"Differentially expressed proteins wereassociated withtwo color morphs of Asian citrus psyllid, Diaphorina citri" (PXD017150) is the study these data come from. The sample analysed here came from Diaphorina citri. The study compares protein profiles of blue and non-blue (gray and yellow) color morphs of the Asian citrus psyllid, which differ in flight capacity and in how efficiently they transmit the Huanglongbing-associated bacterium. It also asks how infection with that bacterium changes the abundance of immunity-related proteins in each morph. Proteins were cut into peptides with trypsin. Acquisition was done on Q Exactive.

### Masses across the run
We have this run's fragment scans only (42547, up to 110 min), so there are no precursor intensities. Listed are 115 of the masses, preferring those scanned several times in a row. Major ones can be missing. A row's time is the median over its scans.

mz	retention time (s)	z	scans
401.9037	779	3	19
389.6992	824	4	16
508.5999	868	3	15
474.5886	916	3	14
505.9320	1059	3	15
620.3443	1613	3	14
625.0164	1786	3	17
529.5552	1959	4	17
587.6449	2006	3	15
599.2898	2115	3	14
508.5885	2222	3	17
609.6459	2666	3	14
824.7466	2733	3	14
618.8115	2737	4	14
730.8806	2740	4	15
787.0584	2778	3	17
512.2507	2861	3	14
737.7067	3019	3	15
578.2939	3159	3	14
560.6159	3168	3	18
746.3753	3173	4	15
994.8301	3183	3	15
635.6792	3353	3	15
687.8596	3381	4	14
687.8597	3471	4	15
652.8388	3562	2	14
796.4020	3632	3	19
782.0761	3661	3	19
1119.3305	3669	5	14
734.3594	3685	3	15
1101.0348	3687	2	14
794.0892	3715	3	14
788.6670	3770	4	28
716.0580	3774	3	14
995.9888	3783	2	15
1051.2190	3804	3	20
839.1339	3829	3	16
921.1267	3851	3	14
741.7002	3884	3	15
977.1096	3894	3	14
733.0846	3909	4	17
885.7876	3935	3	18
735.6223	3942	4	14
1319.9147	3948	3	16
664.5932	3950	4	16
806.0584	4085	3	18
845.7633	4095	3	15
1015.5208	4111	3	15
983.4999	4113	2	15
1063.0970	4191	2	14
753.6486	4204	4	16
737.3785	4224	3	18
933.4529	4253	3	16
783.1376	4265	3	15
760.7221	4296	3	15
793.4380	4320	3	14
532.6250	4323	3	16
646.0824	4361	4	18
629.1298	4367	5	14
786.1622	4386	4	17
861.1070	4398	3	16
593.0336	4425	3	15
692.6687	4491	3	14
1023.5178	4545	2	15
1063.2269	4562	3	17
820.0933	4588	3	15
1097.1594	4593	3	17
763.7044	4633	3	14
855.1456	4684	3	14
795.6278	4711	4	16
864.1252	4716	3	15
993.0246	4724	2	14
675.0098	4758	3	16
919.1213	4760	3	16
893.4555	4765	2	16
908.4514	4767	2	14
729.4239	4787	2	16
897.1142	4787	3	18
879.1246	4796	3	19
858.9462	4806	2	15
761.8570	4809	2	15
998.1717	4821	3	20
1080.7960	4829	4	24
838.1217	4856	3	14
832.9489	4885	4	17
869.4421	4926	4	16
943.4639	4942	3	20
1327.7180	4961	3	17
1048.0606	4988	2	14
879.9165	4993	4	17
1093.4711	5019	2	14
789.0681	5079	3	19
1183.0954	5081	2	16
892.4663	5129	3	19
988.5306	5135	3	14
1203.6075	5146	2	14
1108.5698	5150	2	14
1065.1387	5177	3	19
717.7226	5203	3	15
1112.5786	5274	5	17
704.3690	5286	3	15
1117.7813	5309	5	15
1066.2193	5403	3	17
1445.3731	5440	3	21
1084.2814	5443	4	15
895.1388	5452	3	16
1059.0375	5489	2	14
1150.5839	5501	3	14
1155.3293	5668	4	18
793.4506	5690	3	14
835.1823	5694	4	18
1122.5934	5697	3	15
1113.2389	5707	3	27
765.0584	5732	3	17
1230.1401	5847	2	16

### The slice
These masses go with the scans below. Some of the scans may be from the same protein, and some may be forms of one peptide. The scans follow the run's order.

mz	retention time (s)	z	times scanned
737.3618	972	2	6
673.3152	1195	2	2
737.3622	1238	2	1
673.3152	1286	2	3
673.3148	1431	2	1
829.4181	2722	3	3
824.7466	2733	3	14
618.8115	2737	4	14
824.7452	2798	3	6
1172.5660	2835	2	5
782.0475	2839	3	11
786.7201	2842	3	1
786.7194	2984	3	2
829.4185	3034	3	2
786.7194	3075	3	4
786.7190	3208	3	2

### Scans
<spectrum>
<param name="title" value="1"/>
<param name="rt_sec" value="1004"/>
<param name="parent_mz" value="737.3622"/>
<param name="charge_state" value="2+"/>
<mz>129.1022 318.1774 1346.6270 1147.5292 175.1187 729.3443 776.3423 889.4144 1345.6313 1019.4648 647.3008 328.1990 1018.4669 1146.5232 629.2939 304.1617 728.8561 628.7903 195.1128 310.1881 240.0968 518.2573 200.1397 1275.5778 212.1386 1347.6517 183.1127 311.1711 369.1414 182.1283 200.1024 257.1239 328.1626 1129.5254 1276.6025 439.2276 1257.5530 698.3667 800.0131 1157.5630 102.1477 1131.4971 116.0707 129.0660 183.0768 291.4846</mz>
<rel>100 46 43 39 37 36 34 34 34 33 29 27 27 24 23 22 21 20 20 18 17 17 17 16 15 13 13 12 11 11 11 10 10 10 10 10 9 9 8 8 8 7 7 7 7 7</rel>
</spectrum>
First choice: KAQQELEEAE(me)ER (0.45) / KAQQELEEAEE(me)R (0.45)
Marked peaks (first sequence): 175.1187 y1; 182.1283 b2-18; 183.1127 b2-17; 200.1024 AQ internal; 200.1397 b2; 257.1239 QQ internal; 304.1617 y2; 310.1881 b3-18; 311.1711 b3-17; 328.1626 AQQ internal; 328.1990 b3; 439.2276 b4-17; 518.2573 y4; 628.7903 y10-18^2; 629.2939 y5-18; 647.3008 y5; 728.8561 p-17^2; 776.3423 y6; 889.4144 y7; 1018.4669 y8; 1019.4648 y8+i; 1146.5232 y9; 1257.5530 y10-17; 1345.6313 y11; 1346.6270 y11+i

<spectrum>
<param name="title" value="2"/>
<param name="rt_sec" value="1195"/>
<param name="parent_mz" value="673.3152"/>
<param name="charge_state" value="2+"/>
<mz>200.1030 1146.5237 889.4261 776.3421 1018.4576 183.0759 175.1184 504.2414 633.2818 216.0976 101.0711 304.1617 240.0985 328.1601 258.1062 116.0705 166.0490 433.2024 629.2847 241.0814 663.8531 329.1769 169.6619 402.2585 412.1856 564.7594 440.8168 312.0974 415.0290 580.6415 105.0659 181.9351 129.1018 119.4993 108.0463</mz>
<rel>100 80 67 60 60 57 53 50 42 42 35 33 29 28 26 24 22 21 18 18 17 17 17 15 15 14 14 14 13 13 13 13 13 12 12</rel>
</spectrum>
First choice: AQQELE(me)EAEER (0.85)
Marked peaks: 101.0711 immonium Q; 175.1184 y1; 183.0759 b2-17; 200.1030 b2; 240.0985 QE-18 internal; 258.1062 QE internal; 304.1617 y2; 328.1601 b3; 433.2024 y3; 504.2414 y4; 564.7594 y9-18^2; 629.2847 y10-17^2; 633.2818 y5; 776.3421 y6; 889.4261 y7; 1018.4576 y8; 1146.5237 y9

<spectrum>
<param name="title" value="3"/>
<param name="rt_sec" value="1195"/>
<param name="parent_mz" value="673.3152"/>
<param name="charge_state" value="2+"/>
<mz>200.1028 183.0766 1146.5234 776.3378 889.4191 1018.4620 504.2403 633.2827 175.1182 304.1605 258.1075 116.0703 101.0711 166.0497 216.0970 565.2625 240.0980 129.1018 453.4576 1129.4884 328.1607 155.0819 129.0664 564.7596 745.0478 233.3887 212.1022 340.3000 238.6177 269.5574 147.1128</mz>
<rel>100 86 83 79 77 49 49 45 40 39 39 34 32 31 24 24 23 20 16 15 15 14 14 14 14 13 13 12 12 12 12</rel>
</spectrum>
The same precursor as scan 2 and at about the same time. The peaks in common include that scan's y1, y2, y4, y5, y6, y7, y8 and y9.
First choice: AQQELE(me)EAEER (0.90)
Marked peaks: 101.0711 immonium Q; 175.1182 y1; 183.0766 b2-17; 200.1028 b2; 240.0980 QE-18 internal; 258.1075 QE internal; 304.1605 y2; 328.1607 b3; 504.2403 y4; 564.7596 y9-18^2; 633.2827 y5; 776.3378 y6; 889.4191 y7; 1018.4620 y8; 1129.4884 y9-17; 1146.5234 y9

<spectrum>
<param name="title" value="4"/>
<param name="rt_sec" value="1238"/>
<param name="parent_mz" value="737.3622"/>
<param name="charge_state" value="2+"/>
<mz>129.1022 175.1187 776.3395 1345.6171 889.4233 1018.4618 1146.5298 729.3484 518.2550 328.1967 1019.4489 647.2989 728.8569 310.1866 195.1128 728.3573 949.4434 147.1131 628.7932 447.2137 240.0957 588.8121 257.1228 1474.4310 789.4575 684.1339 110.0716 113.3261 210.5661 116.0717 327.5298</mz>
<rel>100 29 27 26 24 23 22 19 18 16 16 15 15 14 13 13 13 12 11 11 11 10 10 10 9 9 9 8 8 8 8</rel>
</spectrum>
First choice: KAQQELEEAE(me)ER (0.45) / KAQQELEEAEE(me)R (0.45)
Marked peaks (first sequence): 175.1187 y1; 257.1228 QQ internal; 310.1866 b3-18; 328.1967 b3; 447.2137 y3; 518.2550 y4; 628.7932 y10-18^2; 647.2989 y5; 728.3573 p-18^2; 728.8569 p-18^2+i; 776.3395 y6; 889.4233 y7; 1018.4618 y8; 1146.5298 y9; 1345.6171 y11

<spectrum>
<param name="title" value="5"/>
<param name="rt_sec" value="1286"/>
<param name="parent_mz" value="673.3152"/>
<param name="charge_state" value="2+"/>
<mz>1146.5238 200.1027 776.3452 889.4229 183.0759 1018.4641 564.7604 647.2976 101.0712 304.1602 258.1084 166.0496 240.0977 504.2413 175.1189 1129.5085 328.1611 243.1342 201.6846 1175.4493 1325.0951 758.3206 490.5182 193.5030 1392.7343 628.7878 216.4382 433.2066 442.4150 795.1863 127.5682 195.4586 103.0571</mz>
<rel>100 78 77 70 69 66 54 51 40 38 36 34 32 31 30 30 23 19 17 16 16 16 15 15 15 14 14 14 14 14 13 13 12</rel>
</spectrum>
Same precursor as scan 2, but 2 min later. A modification may sit on another residue here, which would move the fragments between the two sites. The peaks in common include scan 2's y1, y2, y3, y4, y6, y7, y8 and y9.
First choice: AQQELEE(me)AEER (0.90)
Marked peaks: 101.0712 immonium Q; 175.1189 y1; 183.0759 b2-17; 200.1027 b2; 240.0977 QE-18 internal; 243.1342 EL internal; 258.1084 QE internal; 304.1602 y2; 328.1611 b3; 433.2066 y3; 504.2413 y4; 564.7604 y9-18^2; 628.7878 y10-18^2; 647.2976 y5; 776.3452 y6; 889.4229 y7; 1018.4641 y8; 1129.5085 y9-17; 1146.5238 y9

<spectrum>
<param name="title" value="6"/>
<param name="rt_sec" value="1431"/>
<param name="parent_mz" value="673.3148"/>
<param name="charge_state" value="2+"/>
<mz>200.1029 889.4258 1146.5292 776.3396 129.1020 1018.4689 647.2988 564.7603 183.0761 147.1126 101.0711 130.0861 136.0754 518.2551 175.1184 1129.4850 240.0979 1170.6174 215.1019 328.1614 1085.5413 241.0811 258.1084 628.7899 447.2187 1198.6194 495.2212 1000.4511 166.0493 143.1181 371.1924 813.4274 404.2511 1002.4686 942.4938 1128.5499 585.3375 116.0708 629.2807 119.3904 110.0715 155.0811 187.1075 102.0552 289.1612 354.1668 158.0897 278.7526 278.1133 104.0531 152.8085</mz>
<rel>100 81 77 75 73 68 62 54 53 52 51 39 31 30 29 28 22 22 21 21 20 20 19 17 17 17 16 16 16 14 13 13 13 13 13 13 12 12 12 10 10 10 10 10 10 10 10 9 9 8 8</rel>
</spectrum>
First choice: AQQELEEAE(me)ER (0.45) / AQQELEEAEE(me)R (0.45)
Marked peaks (first sequence): 101.0711 immonium Q; 102.0552 immonium E; 158.0897 y1-17; 175.1184 y1; 183.0761 b2-17; 187.1075 AE(me)-28 internal; 200.1029 b2; 215.1019 AE(me) internal; 240.0979 QE-18 internal; 258.1084 QE internal; 328.1614 b3; 371.1924 QEL internal; 447.2187 y3; 518.2551 y4; 564.7603 y9-18^2; 628.7899 y10-18^2; 647.2988 y5; 776.3396 y6; 889.4258 y7; 1000.4511 y8-18; 1018.4689 y8; 1146.5292 y9

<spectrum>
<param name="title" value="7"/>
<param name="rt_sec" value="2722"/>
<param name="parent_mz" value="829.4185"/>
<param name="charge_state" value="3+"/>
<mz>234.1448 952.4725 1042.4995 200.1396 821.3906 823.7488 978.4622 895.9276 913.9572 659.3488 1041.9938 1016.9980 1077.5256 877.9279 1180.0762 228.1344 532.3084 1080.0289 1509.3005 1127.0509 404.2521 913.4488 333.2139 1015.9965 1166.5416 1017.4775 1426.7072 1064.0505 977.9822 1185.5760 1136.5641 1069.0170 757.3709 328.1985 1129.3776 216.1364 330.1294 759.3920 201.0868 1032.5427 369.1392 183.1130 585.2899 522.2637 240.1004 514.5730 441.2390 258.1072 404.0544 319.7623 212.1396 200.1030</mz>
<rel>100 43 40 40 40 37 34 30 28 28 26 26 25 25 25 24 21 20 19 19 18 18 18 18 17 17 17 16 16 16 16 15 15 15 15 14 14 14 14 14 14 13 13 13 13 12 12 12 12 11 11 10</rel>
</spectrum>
First choice: KAQQELE(me)EAEERADLAEQAVSK (0.20) / KAQQELEE(me)AEERADLAEQAVSK (0.20) / KAQQELEEAE(me)ERADLAEQAVSK (0.15) / KAQQELEEAEE(me)RADLAEQAVSK (0.15)
Marked peaks (first sequence): 183.1130 b2-17; 200.1030 AQ internal; 200.1396 b2; 201.0868 EA internal; 216.1364 y2-18; 234.1448 y2; 240.1004 QE-18 internal; 258.1072 QE internal; 328.1985 b3; 330.1294 EAE internal; 333.2139 y3; 404.2521 y4; 532.3084 y5; 821.3906 b14^2; 823.7488 p-17^3; 877.9279 b15^2; 913.4488 b16^2; 913.9572 b16^2+i; 952.4725 b8-18; 977.9822 b17^2; 1015.9965 y18^2; 1041.9938 b18^2; 1042.4995 b18^2+i; 1069.0170 b19-17^2; 1077.5256 b19^2; 1080.0289 y19^2; 1127.0509 b20^2

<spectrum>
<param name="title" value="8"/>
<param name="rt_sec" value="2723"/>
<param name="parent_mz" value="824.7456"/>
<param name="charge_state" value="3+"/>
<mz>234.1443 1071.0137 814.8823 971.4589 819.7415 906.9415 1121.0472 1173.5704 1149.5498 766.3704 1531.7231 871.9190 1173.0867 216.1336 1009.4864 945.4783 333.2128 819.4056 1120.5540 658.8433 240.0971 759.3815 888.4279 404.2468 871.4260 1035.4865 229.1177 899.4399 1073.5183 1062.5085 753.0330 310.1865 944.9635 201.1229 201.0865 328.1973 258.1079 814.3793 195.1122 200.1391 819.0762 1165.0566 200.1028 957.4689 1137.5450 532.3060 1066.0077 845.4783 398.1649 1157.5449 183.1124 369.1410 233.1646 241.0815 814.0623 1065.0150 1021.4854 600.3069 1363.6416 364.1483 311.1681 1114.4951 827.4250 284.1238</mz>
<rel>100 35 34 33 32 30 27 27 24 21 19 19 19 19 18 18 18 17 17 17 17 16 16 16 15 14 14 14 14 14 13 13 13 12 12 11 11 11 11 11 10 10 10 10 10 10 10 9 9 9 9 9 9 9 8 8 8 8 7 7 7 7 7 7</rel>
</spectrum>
First choice: KAQQELEEAEERADLAEQAVSK (0.90)
Marked peaks: 183.1124 b2-17; 200.1391 b2; 216.1336 y2-18; 234.1443 y2; 310.1865 b3-18; 311.1681 b3-17; 328.1973 b3; 333.2128 y3; 404.2468 y4; 532.3060 y5; 658.8433 y12^2; 814.3793 b14^2; 819.0762 p-17^3; 819.4056 p-17^3+i; 819.7415 p-17^3+2i; 827.4250 b7; 845.4783 y8; 1009.4864 b9-18

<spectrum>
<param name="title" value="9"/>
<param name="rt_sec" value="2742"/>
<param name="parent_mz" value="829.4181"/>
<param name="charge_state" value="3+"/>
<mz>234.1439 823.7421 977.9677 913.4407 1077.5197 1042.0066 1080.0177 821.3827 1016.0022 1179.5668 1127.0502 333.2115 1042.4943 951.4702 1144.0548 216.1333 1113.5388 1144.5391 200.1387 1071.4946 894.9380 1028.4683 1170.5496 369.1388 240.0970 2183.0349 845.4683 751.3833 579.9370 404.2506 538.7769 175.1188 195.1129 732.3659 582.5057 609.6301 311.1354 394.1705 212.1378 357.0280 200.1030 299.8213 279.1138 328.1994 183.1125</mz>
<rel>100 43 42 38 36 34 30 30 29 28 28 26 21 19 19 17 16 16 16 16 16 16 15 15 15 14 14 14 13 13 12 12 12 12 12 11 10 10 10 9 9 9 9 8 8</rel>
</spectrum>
First choice: KAQQELEEAE(me)ERADLAEQAVSK (0.25) / KAQQELE(me)EAEERADLAEQAVSK (0.25) / KAQQELEE(me)AEERADLAEQAVSK (0.25) / KAQQELEEAEE(me)RADLAEQAVSK (0.10)
Marked peaks (first sequence): 183.1125 b2-17; 200.1030 AQ internal; 200.1387 b2; 216.1333 y2-18; 234.1439 y2; 328.1994 b3; 333.2115 y3; 404.2506 y4; 821.3827 b14^2; 823.7421 p-17^3; 845.4683 y8; 894.9380 y16^2; 913.4407 b16^2; 951.4702 y17^2; 977.9677 b17^2; 1016.0022 y18^2; 1042.0066 b18^2; 1071.4946 y19-17^2; 1077.5197 b19^2; 1080.0177 y19^2; 1127.0502 b20^2; 1144.0548 y20^2; 1170.5496 b10; 1179.5668 y21^2

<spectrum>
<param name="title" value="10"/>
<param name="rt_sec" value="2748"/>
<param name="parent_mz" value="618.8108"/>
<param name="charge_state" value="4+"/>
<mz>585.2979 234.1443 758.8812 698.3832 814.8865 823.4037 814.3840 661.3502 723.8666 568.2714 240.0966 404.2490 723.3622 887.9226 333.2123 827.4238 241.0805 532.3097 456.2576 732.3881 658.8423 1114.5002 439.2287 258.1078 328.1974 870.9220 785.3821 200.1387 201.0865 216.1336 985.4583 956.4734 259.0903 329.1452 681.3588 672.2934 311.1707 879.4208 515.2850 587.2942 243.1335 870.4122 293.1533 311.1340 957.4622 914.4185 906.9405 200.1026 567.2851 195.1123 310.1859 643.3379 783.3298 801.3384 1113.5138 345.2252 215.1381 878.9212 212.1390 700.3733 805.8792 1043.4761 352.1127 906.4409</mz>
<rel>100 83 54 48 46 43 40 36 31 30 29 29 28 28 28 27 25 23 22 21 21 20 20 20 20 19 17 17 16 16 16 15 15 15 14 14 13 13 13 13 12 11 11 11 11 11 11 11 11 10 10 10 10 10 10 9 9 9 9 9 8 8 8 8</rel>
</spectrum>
The same neutral mass as scan 8, at another charge and at about the same time. The peaks in common include that scan's b3, b7, b14^2, y2, y3, y4, y5 and y12^2.
First choice: KAQQELEEAEERADLAEQAVSK (0.99)
Marked peaks: 200.1026 AQ internal; 200.1387 b2; 201.0865 EA internal; 215.1381 EL-28 internal; 216.1336 y2-18; 234.1443 y2; 240.0966 QE-18 internal; 241.0805 EE-18 internal; 243.1335 EL internal; 258.1078 QE internal; 259.0903 EE internal; 293.1533 b5^2; 310.1859 b3-18; 311.1340 AEQ-18 internal; 311.1707 b3-17; 328.1974 b3; 329.1452 AEQ internal; 333.2123 y3; 404.2490 y4; 439.2287 b4-17; 456.2576 b4; 515.2850 y5-17; 532.3097 y5; 567.2851 b5-18; 568.2714 b5-17; 585.2979 b5; 643.3379 y6-18; 658.8423 y12^2; 661.3502 y6; 681.3588 b6-17; 698.3832 b6; 723.3622 y13^2; 723.8666 y13^2+i; 732.3881 y7; 758.8812 y14^2; 814.3840 b14^2; 814.8865 y15-17^2; 823.4037 y15^2; 827.4238 b7; 870.9220 b15^2; 878.9212 y16-18^2; 879.4208 y16-18^2+i; 887.9226 y16^2; 906.4409 b16^2; 906.9405 b16^2+i; 956.4734 b8

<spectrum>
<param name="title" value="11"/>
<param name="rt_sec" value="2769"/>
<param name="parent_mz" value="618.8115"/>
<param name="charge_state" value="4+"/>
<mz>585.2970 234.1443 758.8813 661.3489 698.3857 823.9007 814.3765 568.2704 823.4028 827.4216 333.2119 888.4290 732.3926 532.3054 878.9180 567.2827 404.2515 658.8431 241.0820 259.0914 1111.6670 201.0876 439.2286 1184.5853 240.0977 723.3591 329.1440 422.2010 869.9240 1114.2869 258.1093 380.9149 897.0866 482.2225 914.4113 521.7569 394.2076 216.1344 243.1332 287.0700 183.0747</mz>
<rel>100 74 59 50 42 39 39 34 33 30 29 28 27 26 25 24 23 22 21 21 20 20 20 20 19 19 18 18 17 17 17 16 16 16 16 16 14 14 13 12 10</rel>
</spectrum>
Same neutral mass as scan 8, at another charge. Recurring here: scan 8's b7, b14^2, y2, y3, y4, y5 and y12^2.
First choice: KAQQELEEAEERADLAEQAVSK (0.99)
Marked peaks: 183.0747 EA-18 internal; 201.0876 EA internal; 216.1344 y2-18; 234.1443 y2; 240.0977 QE-18 internal; 241.0820 EE-18 internal; 243.1332 EL internal; 258.1093 QE internal; 259.0914 EE internal; 329.1440 AEQ internal; 333.2119 y3; 404.2515 y4; 439.2286 b4-17; 532.3054 y5; 567.2827 b5-18; 568.2704 b5-17; 585.2970 b5; 658.8431 y12^2; 661.3489 y6; 698.3857 b6; 723.3591 y13^2; 732.3926 y7; 758.8813 y14^2; 814.3765 b14^2; 823.4028 y15^2; 823.9007 y15^2+i; 827.4216 b7; 878.9180 y16-18^2

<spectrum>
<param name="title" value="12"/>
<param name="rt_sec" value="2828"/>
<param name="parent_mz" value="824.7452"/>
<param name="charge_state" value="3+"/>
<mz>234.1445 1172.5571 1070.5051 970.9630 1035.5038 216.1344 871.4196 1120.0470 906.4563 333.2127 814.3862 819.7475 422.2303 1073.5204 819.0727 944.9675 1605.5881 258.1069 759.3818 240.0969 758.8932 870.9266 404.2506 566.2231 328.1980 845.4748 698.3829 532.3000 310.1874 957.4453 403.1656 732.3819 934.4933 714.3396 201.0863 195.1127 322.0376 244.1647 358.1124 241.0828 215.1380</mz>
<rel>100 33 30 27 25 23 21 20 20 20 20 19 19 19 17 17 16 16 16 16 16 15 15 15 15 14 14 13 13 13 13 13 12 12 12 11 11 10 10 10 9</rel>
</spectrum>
The same neutral mass as scan 10, in a different charge state. Shared peaks include scan 10's b15^2, b16^2, y2, y3, y4, y5, y7 and y14^2.
First choice: KAQQELEEAEERADLAEQAVSK (0.99)
Marked peaks: 201.0863 EA internal; 216.1344 y2-18; 234.1445 y2; 240.0969 QE-18 internal; 258.1069 QE internal; 310.1874 b3-18; 328.1980 b3; 333.2127 y3; 404.2506 y4; 532.3000 y5; 698.3829 b6; 732.3819 y7; 758.8932 y14^2; 814.3862 b14^2; 819.0727 p-17^3; 845.4748 y8; 870.9266 b15^2; 906.4563 b16^2; 970.9630 b17^2; 1070.5051 b19^2; 1120.0470 b20^2; 1172.5571 y21^2

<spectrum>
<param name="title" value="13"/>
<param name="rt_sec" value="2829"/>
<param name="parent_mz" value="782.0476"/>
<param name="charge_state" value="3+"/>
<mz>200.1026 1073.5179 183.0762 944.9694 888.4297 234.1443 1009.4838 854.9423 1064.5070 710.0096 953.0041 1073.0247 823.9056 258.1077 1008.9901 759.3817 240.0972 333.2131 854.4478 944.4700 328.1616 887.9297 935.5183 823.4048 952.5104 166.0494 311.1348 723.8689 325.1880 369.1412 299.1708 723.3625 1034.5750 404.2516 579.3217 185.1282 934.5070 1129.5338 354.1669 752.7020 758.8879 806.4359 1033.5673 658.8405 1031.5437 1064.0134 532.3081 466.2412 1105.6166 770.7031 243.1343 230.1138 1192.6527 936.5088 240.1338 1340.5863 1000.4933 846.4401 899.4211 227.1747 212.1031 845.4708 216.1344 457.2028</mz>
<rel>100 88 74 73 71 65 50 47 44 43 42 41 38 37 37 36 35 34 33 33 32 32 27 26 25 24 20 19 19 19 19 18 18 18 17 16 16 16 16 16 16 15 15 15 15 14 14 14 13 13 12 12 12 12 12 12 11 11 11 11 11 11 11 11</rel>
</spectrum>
Against scan 12, this peptide measures about 128.09 Da lighter. Recurring here: scan 12's y2, y3, y4, y5, y8 and y14^2. Moved by the same mass: scan 12's b3 to 200.1026 (b2 here).
First choice: AQQELEEAEERADLAEQAVSK (0.99)
Marked peaks: 183.0762 b2-17; 185.1282 LA internal; 200.1026 b2; 216.1344 y2-18; 230.1138 QE-28 internal; 234.1443 y2; 240.0972 QE-18 internal; 243.1343 EL internal; 258.1077 QE internal; 299.1708 QAV internal; 311.1348 b3-17; 328.1616 b3; 333.2131 y3; 404.2516 y4; 457.2028 b4; 532.3081 y5; 658.8405 y12^2; 723.3625 y13^2; 723.8689 y13^2+i; 758.8879 y14^2; 823.4048 y15^2; 823.9056 y15^2+i; 845.4708 y8; 887.9297 y16^2; 899.4211 b8; 944.4700 y17^2; 944.9694 y17^2+i; 1000.4933 y18-17^2; 1008.9901 y18^2; 1009.4838 y18^2+i; 1031.5437 y10; 1064.0134 y19-18^2; 1064.5070 y19-17^2; 1073.0247 y19^2; 1073.5179 y19^2+i

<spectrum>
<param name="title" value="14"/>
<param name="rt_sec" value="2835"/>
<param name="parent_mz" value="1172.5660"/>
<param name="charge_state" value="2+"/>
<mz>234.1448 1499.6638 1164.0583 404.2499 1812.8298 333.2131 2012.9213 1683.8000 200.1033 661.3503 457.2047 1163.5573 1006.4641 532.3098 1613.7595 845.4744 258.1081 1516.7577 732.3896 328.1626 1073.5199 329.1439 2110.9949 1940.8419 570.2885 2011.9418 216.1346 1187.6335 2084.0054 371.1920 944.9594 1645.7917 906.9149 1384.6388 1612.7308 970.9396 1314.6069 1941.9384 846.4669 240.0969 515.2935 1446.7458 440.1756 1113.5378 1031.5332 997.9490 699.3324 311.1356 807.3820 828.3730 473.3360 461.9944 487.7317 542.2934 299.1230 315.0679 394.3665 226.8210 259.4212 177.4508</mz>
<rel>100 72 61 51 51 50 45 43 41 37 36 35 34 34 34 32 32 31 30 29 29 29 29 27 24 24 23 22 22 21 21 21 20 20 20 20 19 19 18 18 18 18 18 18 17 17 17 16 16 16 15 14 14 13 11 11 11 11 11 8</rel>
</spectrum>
The same neutral mass as scan 13, at another charge and at about the same time. Recurring here: that scan's b3, b4, y2, y3, y4, y5, y8 and y10.
First choice: AQQELEEAEERADLAEQAVSK (0.99)
Marked peaks: 200.1033 b2; 216.1346 y2-18; 234.1448 y2; 240.0969 QE-18 internal; 258.1081 QE internal; 311.1356 b3-17; 328.1626 b3; 329.1439 AEQ internal; 333.2131 y3; 371.1920 QEL internal; 404.2499 y4; 440.1756 b4-17; 457.2047 b4; 532.3098 y5; 542.2934 a5; 570.2885 b5; 661.3503 y6; 699.3324 b6; 732.3896 y7; 828.3730 b7; 845.4744 y8; 906.9149 b16^2; 970.9396 b17^2; 997.9490 b18-17^2; 1006.4641 b18^2; 1031.5332 y10; 1163.5573 p-18^2; 1164.0583 p-17^2; 1187.6335 y11; 1384.6388 b12; 1499.6638 b13; 1516.7577 y14; 1612.7308 b14; 1645.7917 y15; 1683.8000 b15; 1812.8298 b16; 2011.9418 b18; 2110.9949 b19

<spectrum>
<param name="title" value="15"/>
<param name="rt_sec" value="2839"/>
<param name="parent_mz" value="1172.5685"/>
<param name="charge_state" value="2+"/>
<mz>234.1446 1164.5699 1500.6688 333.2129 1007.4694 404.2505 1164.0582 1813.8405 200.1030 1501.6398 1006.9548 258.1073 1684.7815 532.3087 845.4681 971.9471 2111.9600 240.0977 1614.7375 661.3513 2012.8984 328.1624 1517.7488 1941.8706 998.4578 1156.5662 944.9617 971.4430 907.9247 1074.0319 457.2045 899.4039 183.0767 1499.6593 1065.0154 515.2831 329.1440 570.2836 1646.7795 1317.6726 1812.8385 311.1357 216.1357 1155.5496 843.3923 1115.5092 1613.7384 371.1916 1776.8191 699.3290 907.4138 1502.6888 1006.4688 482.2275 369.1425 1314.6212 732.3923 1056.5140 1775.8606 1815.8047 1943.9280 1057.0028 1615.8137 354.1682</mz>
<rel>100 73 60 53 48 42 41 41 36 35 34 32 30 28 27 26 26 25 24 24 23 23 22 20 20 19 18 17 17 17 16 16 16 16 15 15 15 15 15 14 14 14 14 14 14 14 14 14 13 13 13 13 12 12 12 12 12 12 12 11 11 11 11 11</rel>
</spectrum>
Same neutral mass as scan 13, in a different charge state and at about the same time. Shared peaks include scan 13's b3, b4, b8, y2, y3, y4, y5 and y8.
First choice: AQQELEEAEERADLAEQAVSK (0.99)
Marked peaks: 183.0767 b2-17; 200.1030 b2; 216.1357 y2-18; 234.1446 y2; 311.1357 b3-17; 328.1624 b3; 329.1440 AEQ internal; 333.2129 y3; 371.1916 QEL internal; 404.2505 y4; 457.2045 b4; 515.2831 y5-17; 532.3087 y5; 570.2836 b5; 661.3513 y6; 699.3290 b6; 732.3923 y7; 845.4681 y8; 899.4039 b8; 1006.4688 b18^2; 1164.0582 p-17^2; 1164.5699 p-17^2+i; 1499.6593 b13; 1812.8385 b16

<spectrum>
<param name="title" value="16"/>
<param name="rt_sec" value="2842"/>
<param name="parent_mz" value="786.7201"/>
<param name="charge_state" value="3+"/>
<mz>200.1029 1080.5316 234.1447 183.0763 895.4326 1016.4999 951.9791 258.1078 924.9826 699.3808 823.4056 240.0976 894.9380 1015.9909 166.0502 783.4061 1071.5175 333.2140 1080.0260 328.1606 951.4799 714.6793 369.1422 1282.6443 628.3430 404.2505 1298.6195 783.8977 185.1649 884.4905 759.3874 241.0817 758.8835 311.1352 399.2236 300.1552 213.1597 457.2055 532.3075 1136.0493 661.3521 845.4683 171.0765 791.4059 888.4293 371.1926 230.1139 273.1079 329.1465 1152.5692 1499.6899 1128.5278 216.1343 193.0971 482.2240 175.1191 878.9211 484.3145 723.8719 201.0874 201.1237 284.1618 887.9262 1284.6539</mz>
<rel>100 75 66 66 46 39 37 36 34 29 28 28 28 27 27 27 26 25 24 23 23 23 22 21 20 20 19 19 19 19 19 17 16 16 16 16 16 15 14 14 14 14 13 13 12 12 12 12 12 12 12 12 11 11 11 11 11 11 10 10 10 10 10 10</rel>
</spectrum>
Relative to scan 15, this peptide measures about 14.02 Da heavier. Recurring here: scan 15's b3, b4, y2, y3, y4, y5, y6 and y8.
First choice: AQQELE(me)EAEERADLAEQAVSK (0.80)
Marked peaks: 183.0763 b2-17; 200.1029 b2; 201.0874 EA internal; 216.1343 y2-18; 230.1139 QE-28 internal; 234.1447 y2; 240.0976 QE-18 internal; 258.1078 QE internal; 273.1079 E(me)E internal; 300.1552 ADL internal; 311.1352 b3-17; 328.1606 b3; 329.1465 AEQ internal; 333.2140 y3; 371.1926 QEL internal; 404.2505 y4; 457.2055 b4; 532.3075 y5; 661.3521 y6; 758.8835 y14^2; 759.3874 y14^2+i; 823.4056 y15^2; 845.4683 y8; 894.9380 y16^2; 895.4326 y16^2+i; 951.4799 y17^2; 951.9791 y17^2+i; 1015.9909 y18^2; 1016.4999 y18^2+i; 1071.5175 y19-17^2; 1080.0260 y19^2

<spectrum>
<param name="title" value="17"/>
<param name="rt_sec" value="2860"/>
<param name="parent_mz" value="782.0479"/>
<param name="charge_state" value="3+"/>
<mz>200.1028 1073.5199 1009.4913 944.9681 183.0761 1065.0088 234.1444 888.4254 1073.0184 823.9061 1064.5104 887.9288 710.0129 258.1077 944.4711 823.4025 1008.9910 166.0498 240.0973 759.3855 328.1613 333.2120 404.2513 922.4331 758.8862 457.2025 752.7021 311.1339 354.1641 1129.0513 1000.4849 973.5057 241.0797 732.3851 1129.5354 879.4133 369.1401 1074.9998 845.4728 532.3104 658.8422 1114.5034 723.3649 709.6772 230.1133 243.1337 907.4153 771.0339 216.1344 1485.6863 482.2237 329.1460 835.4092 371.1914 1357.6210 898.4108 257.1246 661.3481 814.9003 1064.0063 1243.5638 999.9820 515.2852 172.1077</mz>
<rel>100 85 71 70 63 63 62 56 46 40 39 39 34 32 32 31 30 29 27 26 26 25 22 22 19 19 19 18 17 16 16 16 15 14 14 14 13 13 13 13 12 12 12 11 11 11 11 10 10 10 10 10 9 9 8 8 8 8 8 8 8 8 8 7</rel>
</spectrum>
The same neutral mass as scan 15, in a different charge state and at about the same time. The peaks in common include scan 15's b4, y2, y3, y4, y5, y6, y7 and y8.
First choice: AQQELEEAEERADLAEQAVSK (0.99)
Marked peaks: 172.1077 a2; 183.0761 b2-17; 200.1028 b2; 216.1344 y2-18; 230.1133 QE-28 internal; 234.1444 y2; 240.0973 QE-18 internal; 243.1337 EL internal; 257.1246 QQ internal; 258.1077 QE internal; 311.1339 b3-17; 328.1613 b3; 329.1460 AEQ internal; 333.2120 y3; 371.1914 QEL internal; 404.2513 y4; 457.2025 b4; 515.2852 y5-17; 532.3104 y5; 658.8422 y12^2; 661.3481 y6; 723.3649 y13^2; 732.3851 y7; 758.8862 y14^2; 759.3855 y14^2+i; 814.9003 y15-17^2; 823.4025 y15^2; 823.9061 y15^2+i; 845.4728 y8; 879.4133 y16-17^2; 887.9288 y16^2; 888.4254 y16^2+i; 898.4108 b16-17^2; 944.4711 y17^2; 944.9681 y17^2+i; 999.9820 y18-18^2; 1000.4849 y18-17^2; 1008.9910 y18^2; 1009.4913 y18^2+i; 1064.0063 y19-18^2; 1064.5104 y19-17^2; 1065.0088 y19-17^2+i; 1073.0184 y19^2; 1073.5199 y19^2+i

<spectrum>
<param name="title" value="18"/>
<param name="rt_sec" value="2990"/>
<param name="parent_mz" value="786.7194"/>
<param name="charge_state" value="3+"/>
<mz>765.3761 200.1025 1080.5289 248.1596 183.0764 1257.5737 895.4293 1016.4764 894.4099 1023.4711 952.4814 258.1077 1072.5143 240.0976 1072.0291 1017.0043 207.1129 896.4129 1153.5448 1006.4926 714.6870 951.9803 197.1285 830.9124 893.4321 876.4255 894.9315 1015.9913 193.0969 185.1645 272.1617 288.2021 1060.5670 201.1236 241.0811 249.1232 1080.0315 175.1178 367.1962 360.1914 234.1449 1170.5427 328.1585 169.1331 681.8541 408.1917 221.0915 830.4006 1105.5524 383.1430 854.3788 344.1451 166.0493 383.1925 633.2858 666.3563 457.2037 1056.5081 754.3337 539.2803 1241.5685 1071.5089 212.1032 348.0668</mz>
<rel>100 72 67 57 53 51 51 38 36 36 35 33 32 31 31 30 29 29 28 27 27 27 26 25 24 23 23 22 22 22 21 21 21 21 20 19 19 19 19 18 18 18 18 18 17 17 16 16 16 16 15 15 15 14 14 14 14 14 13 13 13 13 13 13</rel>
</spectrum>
First choice: AQQELEE(me)AEERADLAEQAVSK (0.10) / AQQELEEAE(me)ERADLAEQAVSK (0.05) / AQQELEEAEE(me)RADLAEQAVSK (0.05) / AQQELEEAEERADLAE(me)QAVSK (0.05)
Marked peaks (first sequence): 183.0764 b2-17; 200.1025 b2; 234.1449 y2; 328.1585 b3; 344.1451 EE(me)A internal; 457.2037 b4; 830.4006 y15^2; 894.9315 y16^2; 895.4293 b8-18; 896.4129 b8-17; 1015.9913 y18^2; 1071.5089 y19-17^2; 1080.0315 y19^2

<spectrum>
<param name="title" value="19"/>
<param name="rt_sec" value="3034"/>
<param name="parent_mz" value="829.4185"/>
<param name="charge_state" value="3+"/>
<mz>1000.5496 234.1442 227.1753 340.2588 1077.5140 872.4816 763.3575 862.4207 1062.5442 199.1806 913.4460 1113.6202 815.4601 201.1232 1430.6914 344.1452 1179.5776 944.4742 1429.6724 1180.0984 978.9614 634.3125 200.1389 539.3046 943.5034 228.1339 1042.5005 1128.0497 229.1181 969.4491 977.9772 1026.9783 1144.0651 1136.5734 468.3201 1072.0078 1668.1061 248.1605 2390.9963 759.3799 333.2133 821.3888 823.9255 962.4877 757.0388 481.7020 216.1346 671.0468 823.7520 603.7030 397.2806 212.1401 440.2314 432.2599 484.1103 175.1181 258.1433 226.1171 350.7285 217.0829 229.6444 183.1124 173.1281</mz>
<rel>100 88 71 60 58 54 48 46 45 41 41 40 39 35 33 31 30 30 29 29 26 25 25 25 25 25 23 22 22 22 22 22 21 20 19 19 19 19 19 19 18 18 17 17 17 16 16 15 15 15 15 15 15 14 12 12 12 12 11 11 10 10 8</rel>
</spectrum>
First choice: none found

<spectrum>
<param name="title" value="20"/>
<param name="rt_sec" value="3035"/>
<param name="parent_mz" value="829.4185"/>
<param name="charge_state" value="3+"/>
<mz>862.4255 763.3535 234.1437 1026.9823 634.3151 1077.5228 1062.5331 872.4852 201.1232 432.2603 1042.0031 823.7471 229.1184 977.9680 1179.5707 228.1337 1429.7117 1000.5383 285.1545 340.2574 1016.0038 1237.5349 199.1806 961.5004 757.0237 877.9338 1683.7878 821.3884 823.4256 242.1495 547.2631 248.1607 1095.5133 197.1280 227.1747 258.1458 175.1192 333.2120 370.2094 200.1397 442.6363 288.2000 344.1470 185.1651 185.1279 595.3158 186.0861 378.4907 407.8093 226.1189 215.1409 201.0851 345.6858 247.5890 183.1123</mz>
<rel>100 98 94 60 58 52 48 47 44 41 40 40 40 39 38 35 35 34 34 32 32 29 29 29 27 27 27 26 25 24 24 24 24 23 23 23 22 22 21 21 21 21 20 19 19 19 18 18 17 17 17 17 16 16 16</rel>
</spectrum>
First choice: KAQQE(me)LEEAEERADLAEQAVSK (0.10) / KAQQELE(me)EAEERADLAEQAVSK (0.10) / KAQQELEE(me)AEERADLAEQAVSK (0.05) / KAQQELEEAE(me)ERADLAEQAVSK (0.05)
Marked peaks (first sequence): 183.1123 b2-17; 200.1397 b2; 234.1437 y2; 258.1458 y5-17^2; 333.2120 y3; 821.3884 b14^2; 823.4256 p-18^3; 823.7471 p-17^3; 877.9338 b15^2; 977.9680 b17^2; 1016.0038 y18^2; 1042.0031 b18^2; 1077.5228 b19^2; 1179.5707 y21^2

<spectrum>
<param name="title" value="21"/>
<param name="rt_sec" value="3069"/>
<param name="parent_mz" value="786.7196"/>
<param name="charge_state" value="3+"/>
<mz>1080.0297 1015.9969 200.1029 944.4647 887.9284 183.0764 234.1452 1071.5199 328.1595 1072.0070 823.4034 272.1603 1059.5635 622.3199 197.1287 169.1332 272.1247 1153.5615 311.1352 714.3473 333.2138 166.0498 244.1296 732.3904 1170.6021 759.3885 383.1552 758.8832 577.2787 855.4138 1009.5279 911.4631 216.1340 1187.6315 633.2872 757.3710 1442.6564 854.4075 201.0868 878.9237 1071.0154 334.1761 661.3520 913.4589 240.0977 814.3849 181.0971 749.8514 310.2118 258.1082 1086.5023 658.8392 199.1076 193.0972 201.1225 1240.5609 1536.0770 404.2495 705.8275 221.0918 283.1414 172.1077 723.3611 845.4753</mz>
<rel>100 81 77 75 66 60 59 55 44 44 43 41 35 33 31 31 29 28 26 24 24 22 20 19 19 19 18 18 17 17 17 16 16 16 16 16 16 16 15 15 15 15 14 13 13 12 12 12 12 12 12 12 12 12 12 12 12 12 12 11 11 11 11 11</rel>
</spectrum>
Relative to scan 15, the neutral mass is about 14.01 Da heavier. Recurring here: scan 15's b2, b3, y2, y3, y4, y6, y7 and y8.
First choice: AQQE(me)LEEAEERADLAEQAVSK (0.90)
Marked peaks: 172.1077 a2; 183.0764 b2-17; 200.1029 b2; 201.0868 EA internal; 216.1340 y2-18; 234.1452 y2; 240.0977 EQ-18 internal; 244.1296 QE(me)-28 internal; 258.1082 EQ internal; 272.1247 QE(me) internal; 311.1352 b3-17; 328.1595 b3; 333.2138 y3; 404.2495 y4; 658.8392 y12^2; 661.3520 y6; 714.3473 y13-18^2; 723.3611 y13^2; 732.3904 y7; 758.8832 y14^2; 759.3885 y14^2+i; 814.3849 y15-18^2; 823.4034 y15^2; 845.4753 y8; 878.9237 y16-18^2; 887.9284 y16^2; 944.4647 y17^2; 1015.9969 y18^2; 1071.0154 y19-18^2; 1071.5199 y19-17^2; 1080.0297 y19^2; 1170.6021 y11-17; 1187.6315 y11

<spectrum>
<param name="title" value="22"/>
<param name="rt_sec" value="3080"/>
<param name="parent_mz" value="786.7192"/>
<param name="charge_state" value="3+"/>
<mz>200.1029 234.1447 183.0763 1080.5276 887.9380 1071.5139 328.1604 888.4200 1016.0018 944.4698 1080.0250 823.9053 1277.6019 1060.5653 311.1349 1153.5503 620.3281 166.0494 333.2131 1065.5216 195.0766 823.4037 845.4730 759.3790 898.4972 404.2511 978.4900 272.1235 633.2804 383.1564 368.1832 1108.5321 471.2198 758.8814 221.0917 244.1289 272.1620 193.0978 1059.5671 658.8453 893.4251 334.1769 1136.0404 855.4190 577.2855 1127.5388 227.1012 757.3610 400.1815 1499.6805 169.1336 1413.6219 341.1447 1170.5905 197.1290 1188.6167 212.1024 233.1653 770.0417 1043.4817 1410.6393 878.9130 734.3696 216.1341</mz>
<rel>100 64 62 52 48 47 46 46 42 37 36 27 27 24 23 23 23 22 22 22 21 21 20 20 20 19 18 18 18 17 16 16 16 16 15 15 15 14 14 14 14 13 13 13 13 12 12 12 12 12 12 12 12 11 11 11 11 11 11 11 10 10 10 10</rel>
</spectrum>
Same precursor as scan 21 and at about the same time. The peaks in common include scan 21's y4, y8, y12^2, y14^2, y15^2, y17^2, y18^2 and y19^2.
First choice: AQQE(me)LEEAEERADLAEQAVSK (0.90)
Marked peaks: 183.0763 b2-17; 200.1029 b2; 216.1341 y2-18; 234.1447 y2; 244.1289 QE(me)-28 internal; 272.1235 QE(me) internal; 311.1349 b3-17; 328.1604 b3; 333.2131 y3; 400.1815 QQE(me) internal; 404.2511 y4; 471.2198 b4; 658.8453 y12^2; 758.8814 y14^2; 759.3790 y14^2+i; 823.4037 y15^2; 823.9053 y15^2+i; 845.4730 y8; 878.9130 y16-18^2; 944.4698 y17^2; 1016.0018 y18^2; 1071.5139 y19-17^2; 1080.0250 y19^2; 1080.5276 y19^2+i

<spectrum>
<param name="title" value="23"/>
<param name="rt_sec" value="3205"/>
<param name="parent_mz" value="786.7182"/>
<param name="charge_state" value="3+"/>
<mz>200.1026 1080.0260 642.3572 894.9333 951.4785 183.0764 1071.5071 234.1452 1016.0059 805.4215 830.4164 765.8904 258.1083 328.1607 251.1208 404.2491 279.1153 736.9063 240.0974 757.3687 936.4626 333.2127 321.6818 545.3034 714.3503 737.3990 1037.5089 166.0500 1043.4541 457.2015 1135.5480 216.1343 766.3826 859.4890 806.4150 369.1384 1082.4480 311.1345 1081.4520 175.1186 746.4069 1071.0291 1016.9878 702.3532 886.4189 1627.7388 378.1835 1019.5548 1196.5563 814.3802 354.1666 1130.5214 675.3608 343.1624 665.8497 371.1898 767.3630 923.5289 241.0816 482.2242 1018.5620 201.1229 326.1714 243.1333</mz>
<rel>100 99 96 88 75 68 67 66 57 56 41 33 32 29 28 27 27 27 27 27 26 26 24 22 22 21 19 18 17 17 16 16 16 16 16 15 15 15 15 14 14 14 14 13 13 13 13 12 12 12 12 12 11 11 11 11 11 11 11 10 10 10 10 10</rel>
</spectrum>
The same precursor as scan 22, but 2 min later. A modification may sit on another residue here, which would move the fragments between the two sites. Recurring here: that scan's b2, b3, y2, y3, y4, y18^2 and y19^2.
First choice: AQQELEEAEERADLAE(me)QAVSK (0.85)
Marked peaks: 183.0764 b2-17; 200.1026 b2; 216.1343 y2-18; 234.1452 y2; 240.0974 QE-18 internal; 243.1333 EL internal; 258.1083 QE internal; 311.1345 b3-17; 328.1607 b3; 333.2127 y3; 343.1624 AE(me)Q internal; 371.1898 QEL internal; 404.2491 y4; 457.2015 b4; 665.8497 y12^2; 675.3608 y6; 746.4069 y7; 757.3687 y14-17^2; 765.8904 y14^2; 830.4164 y15^2; 859.4890 y8; 886.4189 y16-17^2; 894.9333 y16^2; 951.4785 y17^2; 1016.0059 y18^2; 1071.0291 y19-18^2; 1071.5071 y19-17^2; 1080.0260 y19^2; 1135.5480 y20-17^2

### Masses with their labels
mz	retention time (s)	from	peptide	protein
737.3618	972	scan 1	KAQQELEEAE(me)ER (site uncertain)	Myosin heavy chain, muscle-like (A0A3Q0IZQ4)
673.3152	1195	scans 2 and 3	AQQELE(me)EAEER	Myosin heavy chain, muscle-like (A0A3Q0IZQ4)
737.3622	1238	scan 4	KAQQELEEAE(me)ER (site uncertain)	Myosin heavy chain, muscle-like (A0A3Q0IZQ4)
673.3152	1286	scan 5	AQQELEE(me)AEER	Myosin heavy chain, muscle-like (A0A3Q0IZQ4)
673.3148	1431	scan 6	AQQELEEAE(me)ER (site uncertain)	Myosin heavy chain, muscle-like (A0A3Q0IZQ4)
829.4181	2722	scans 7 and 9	KAQQELEEAE(me)ERADLAEQAVSK (only a guess)	Myosin heavy chain, muscle-like (A0A3Q0IZQ4), if the peptide is right
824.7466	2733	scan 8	KAQQELEEAEERADLAEQAVSK	Myosin heavy chain, muscle-like (A0A3Q0IZQ4)
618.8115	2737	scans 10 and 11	KAQQELEEAEERADLAEQAVSK	Myosin heavy chain, muscle-like (A0A3Q0IZQ4)
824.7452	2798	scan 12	KAQQELEEAEERADLAEQAVSK	Myosin heavy chain, muscle-like (A0A3Q0IZQ4)
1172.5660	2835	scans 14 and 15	AQQELEEAEERADLAEQAVSK	Myosin heavy chain, muscle-like (A0A3Q0IZQ4)
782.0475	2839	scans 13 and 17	AQQELEEAEERADLAEQAVSK	Myosin heavy chain, muscle-like (A0A3Q0IZQ4)
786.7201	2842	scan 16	AQQELE(me)EAEERADLAEQAVSK (uncertain)	Myosin heavy chain, muscle-like (A0A3Q0IZQ4), if the peptide is right
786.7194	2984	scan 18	AQQELEE(me)AEERADLAEQAVSK (only a guess)	Myosin heavy chain, muscle-like (A0A3Q0IZQ4), if the peptide is right
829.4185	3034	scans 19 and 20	KAQQE(me)LEEAEERADLAEQAVSK (only a guess)	Myosin heavy chain, muscle-like (A0A3Q0IZQ4), if the peptide is right
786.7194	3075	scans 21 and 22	AQQE(me)LEEAEERADLAEQAVSK	Myosin heavy chain, muscle-like (A0A3Q0IZQ4)
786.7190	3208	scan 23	AQQELEEAEERADLAE(me)QAVSK	Myosin heavy chain, muscle-like (A0A3Q0IZQ4)

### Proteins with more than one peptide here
- Scans 1, 2, 3, 4, 5, 6, 8, 10, 11, 12, 13, 14, 15, 17, 21, 22 and 23: 4 peptides of Myosin heavy chain, muscle-like (LOC103512418, A0A3Q0IZQ4). These scans cover residues 1165-1186 of its 1228 residues. Scans 7, 9, 16, 18 and 20 may belong here too.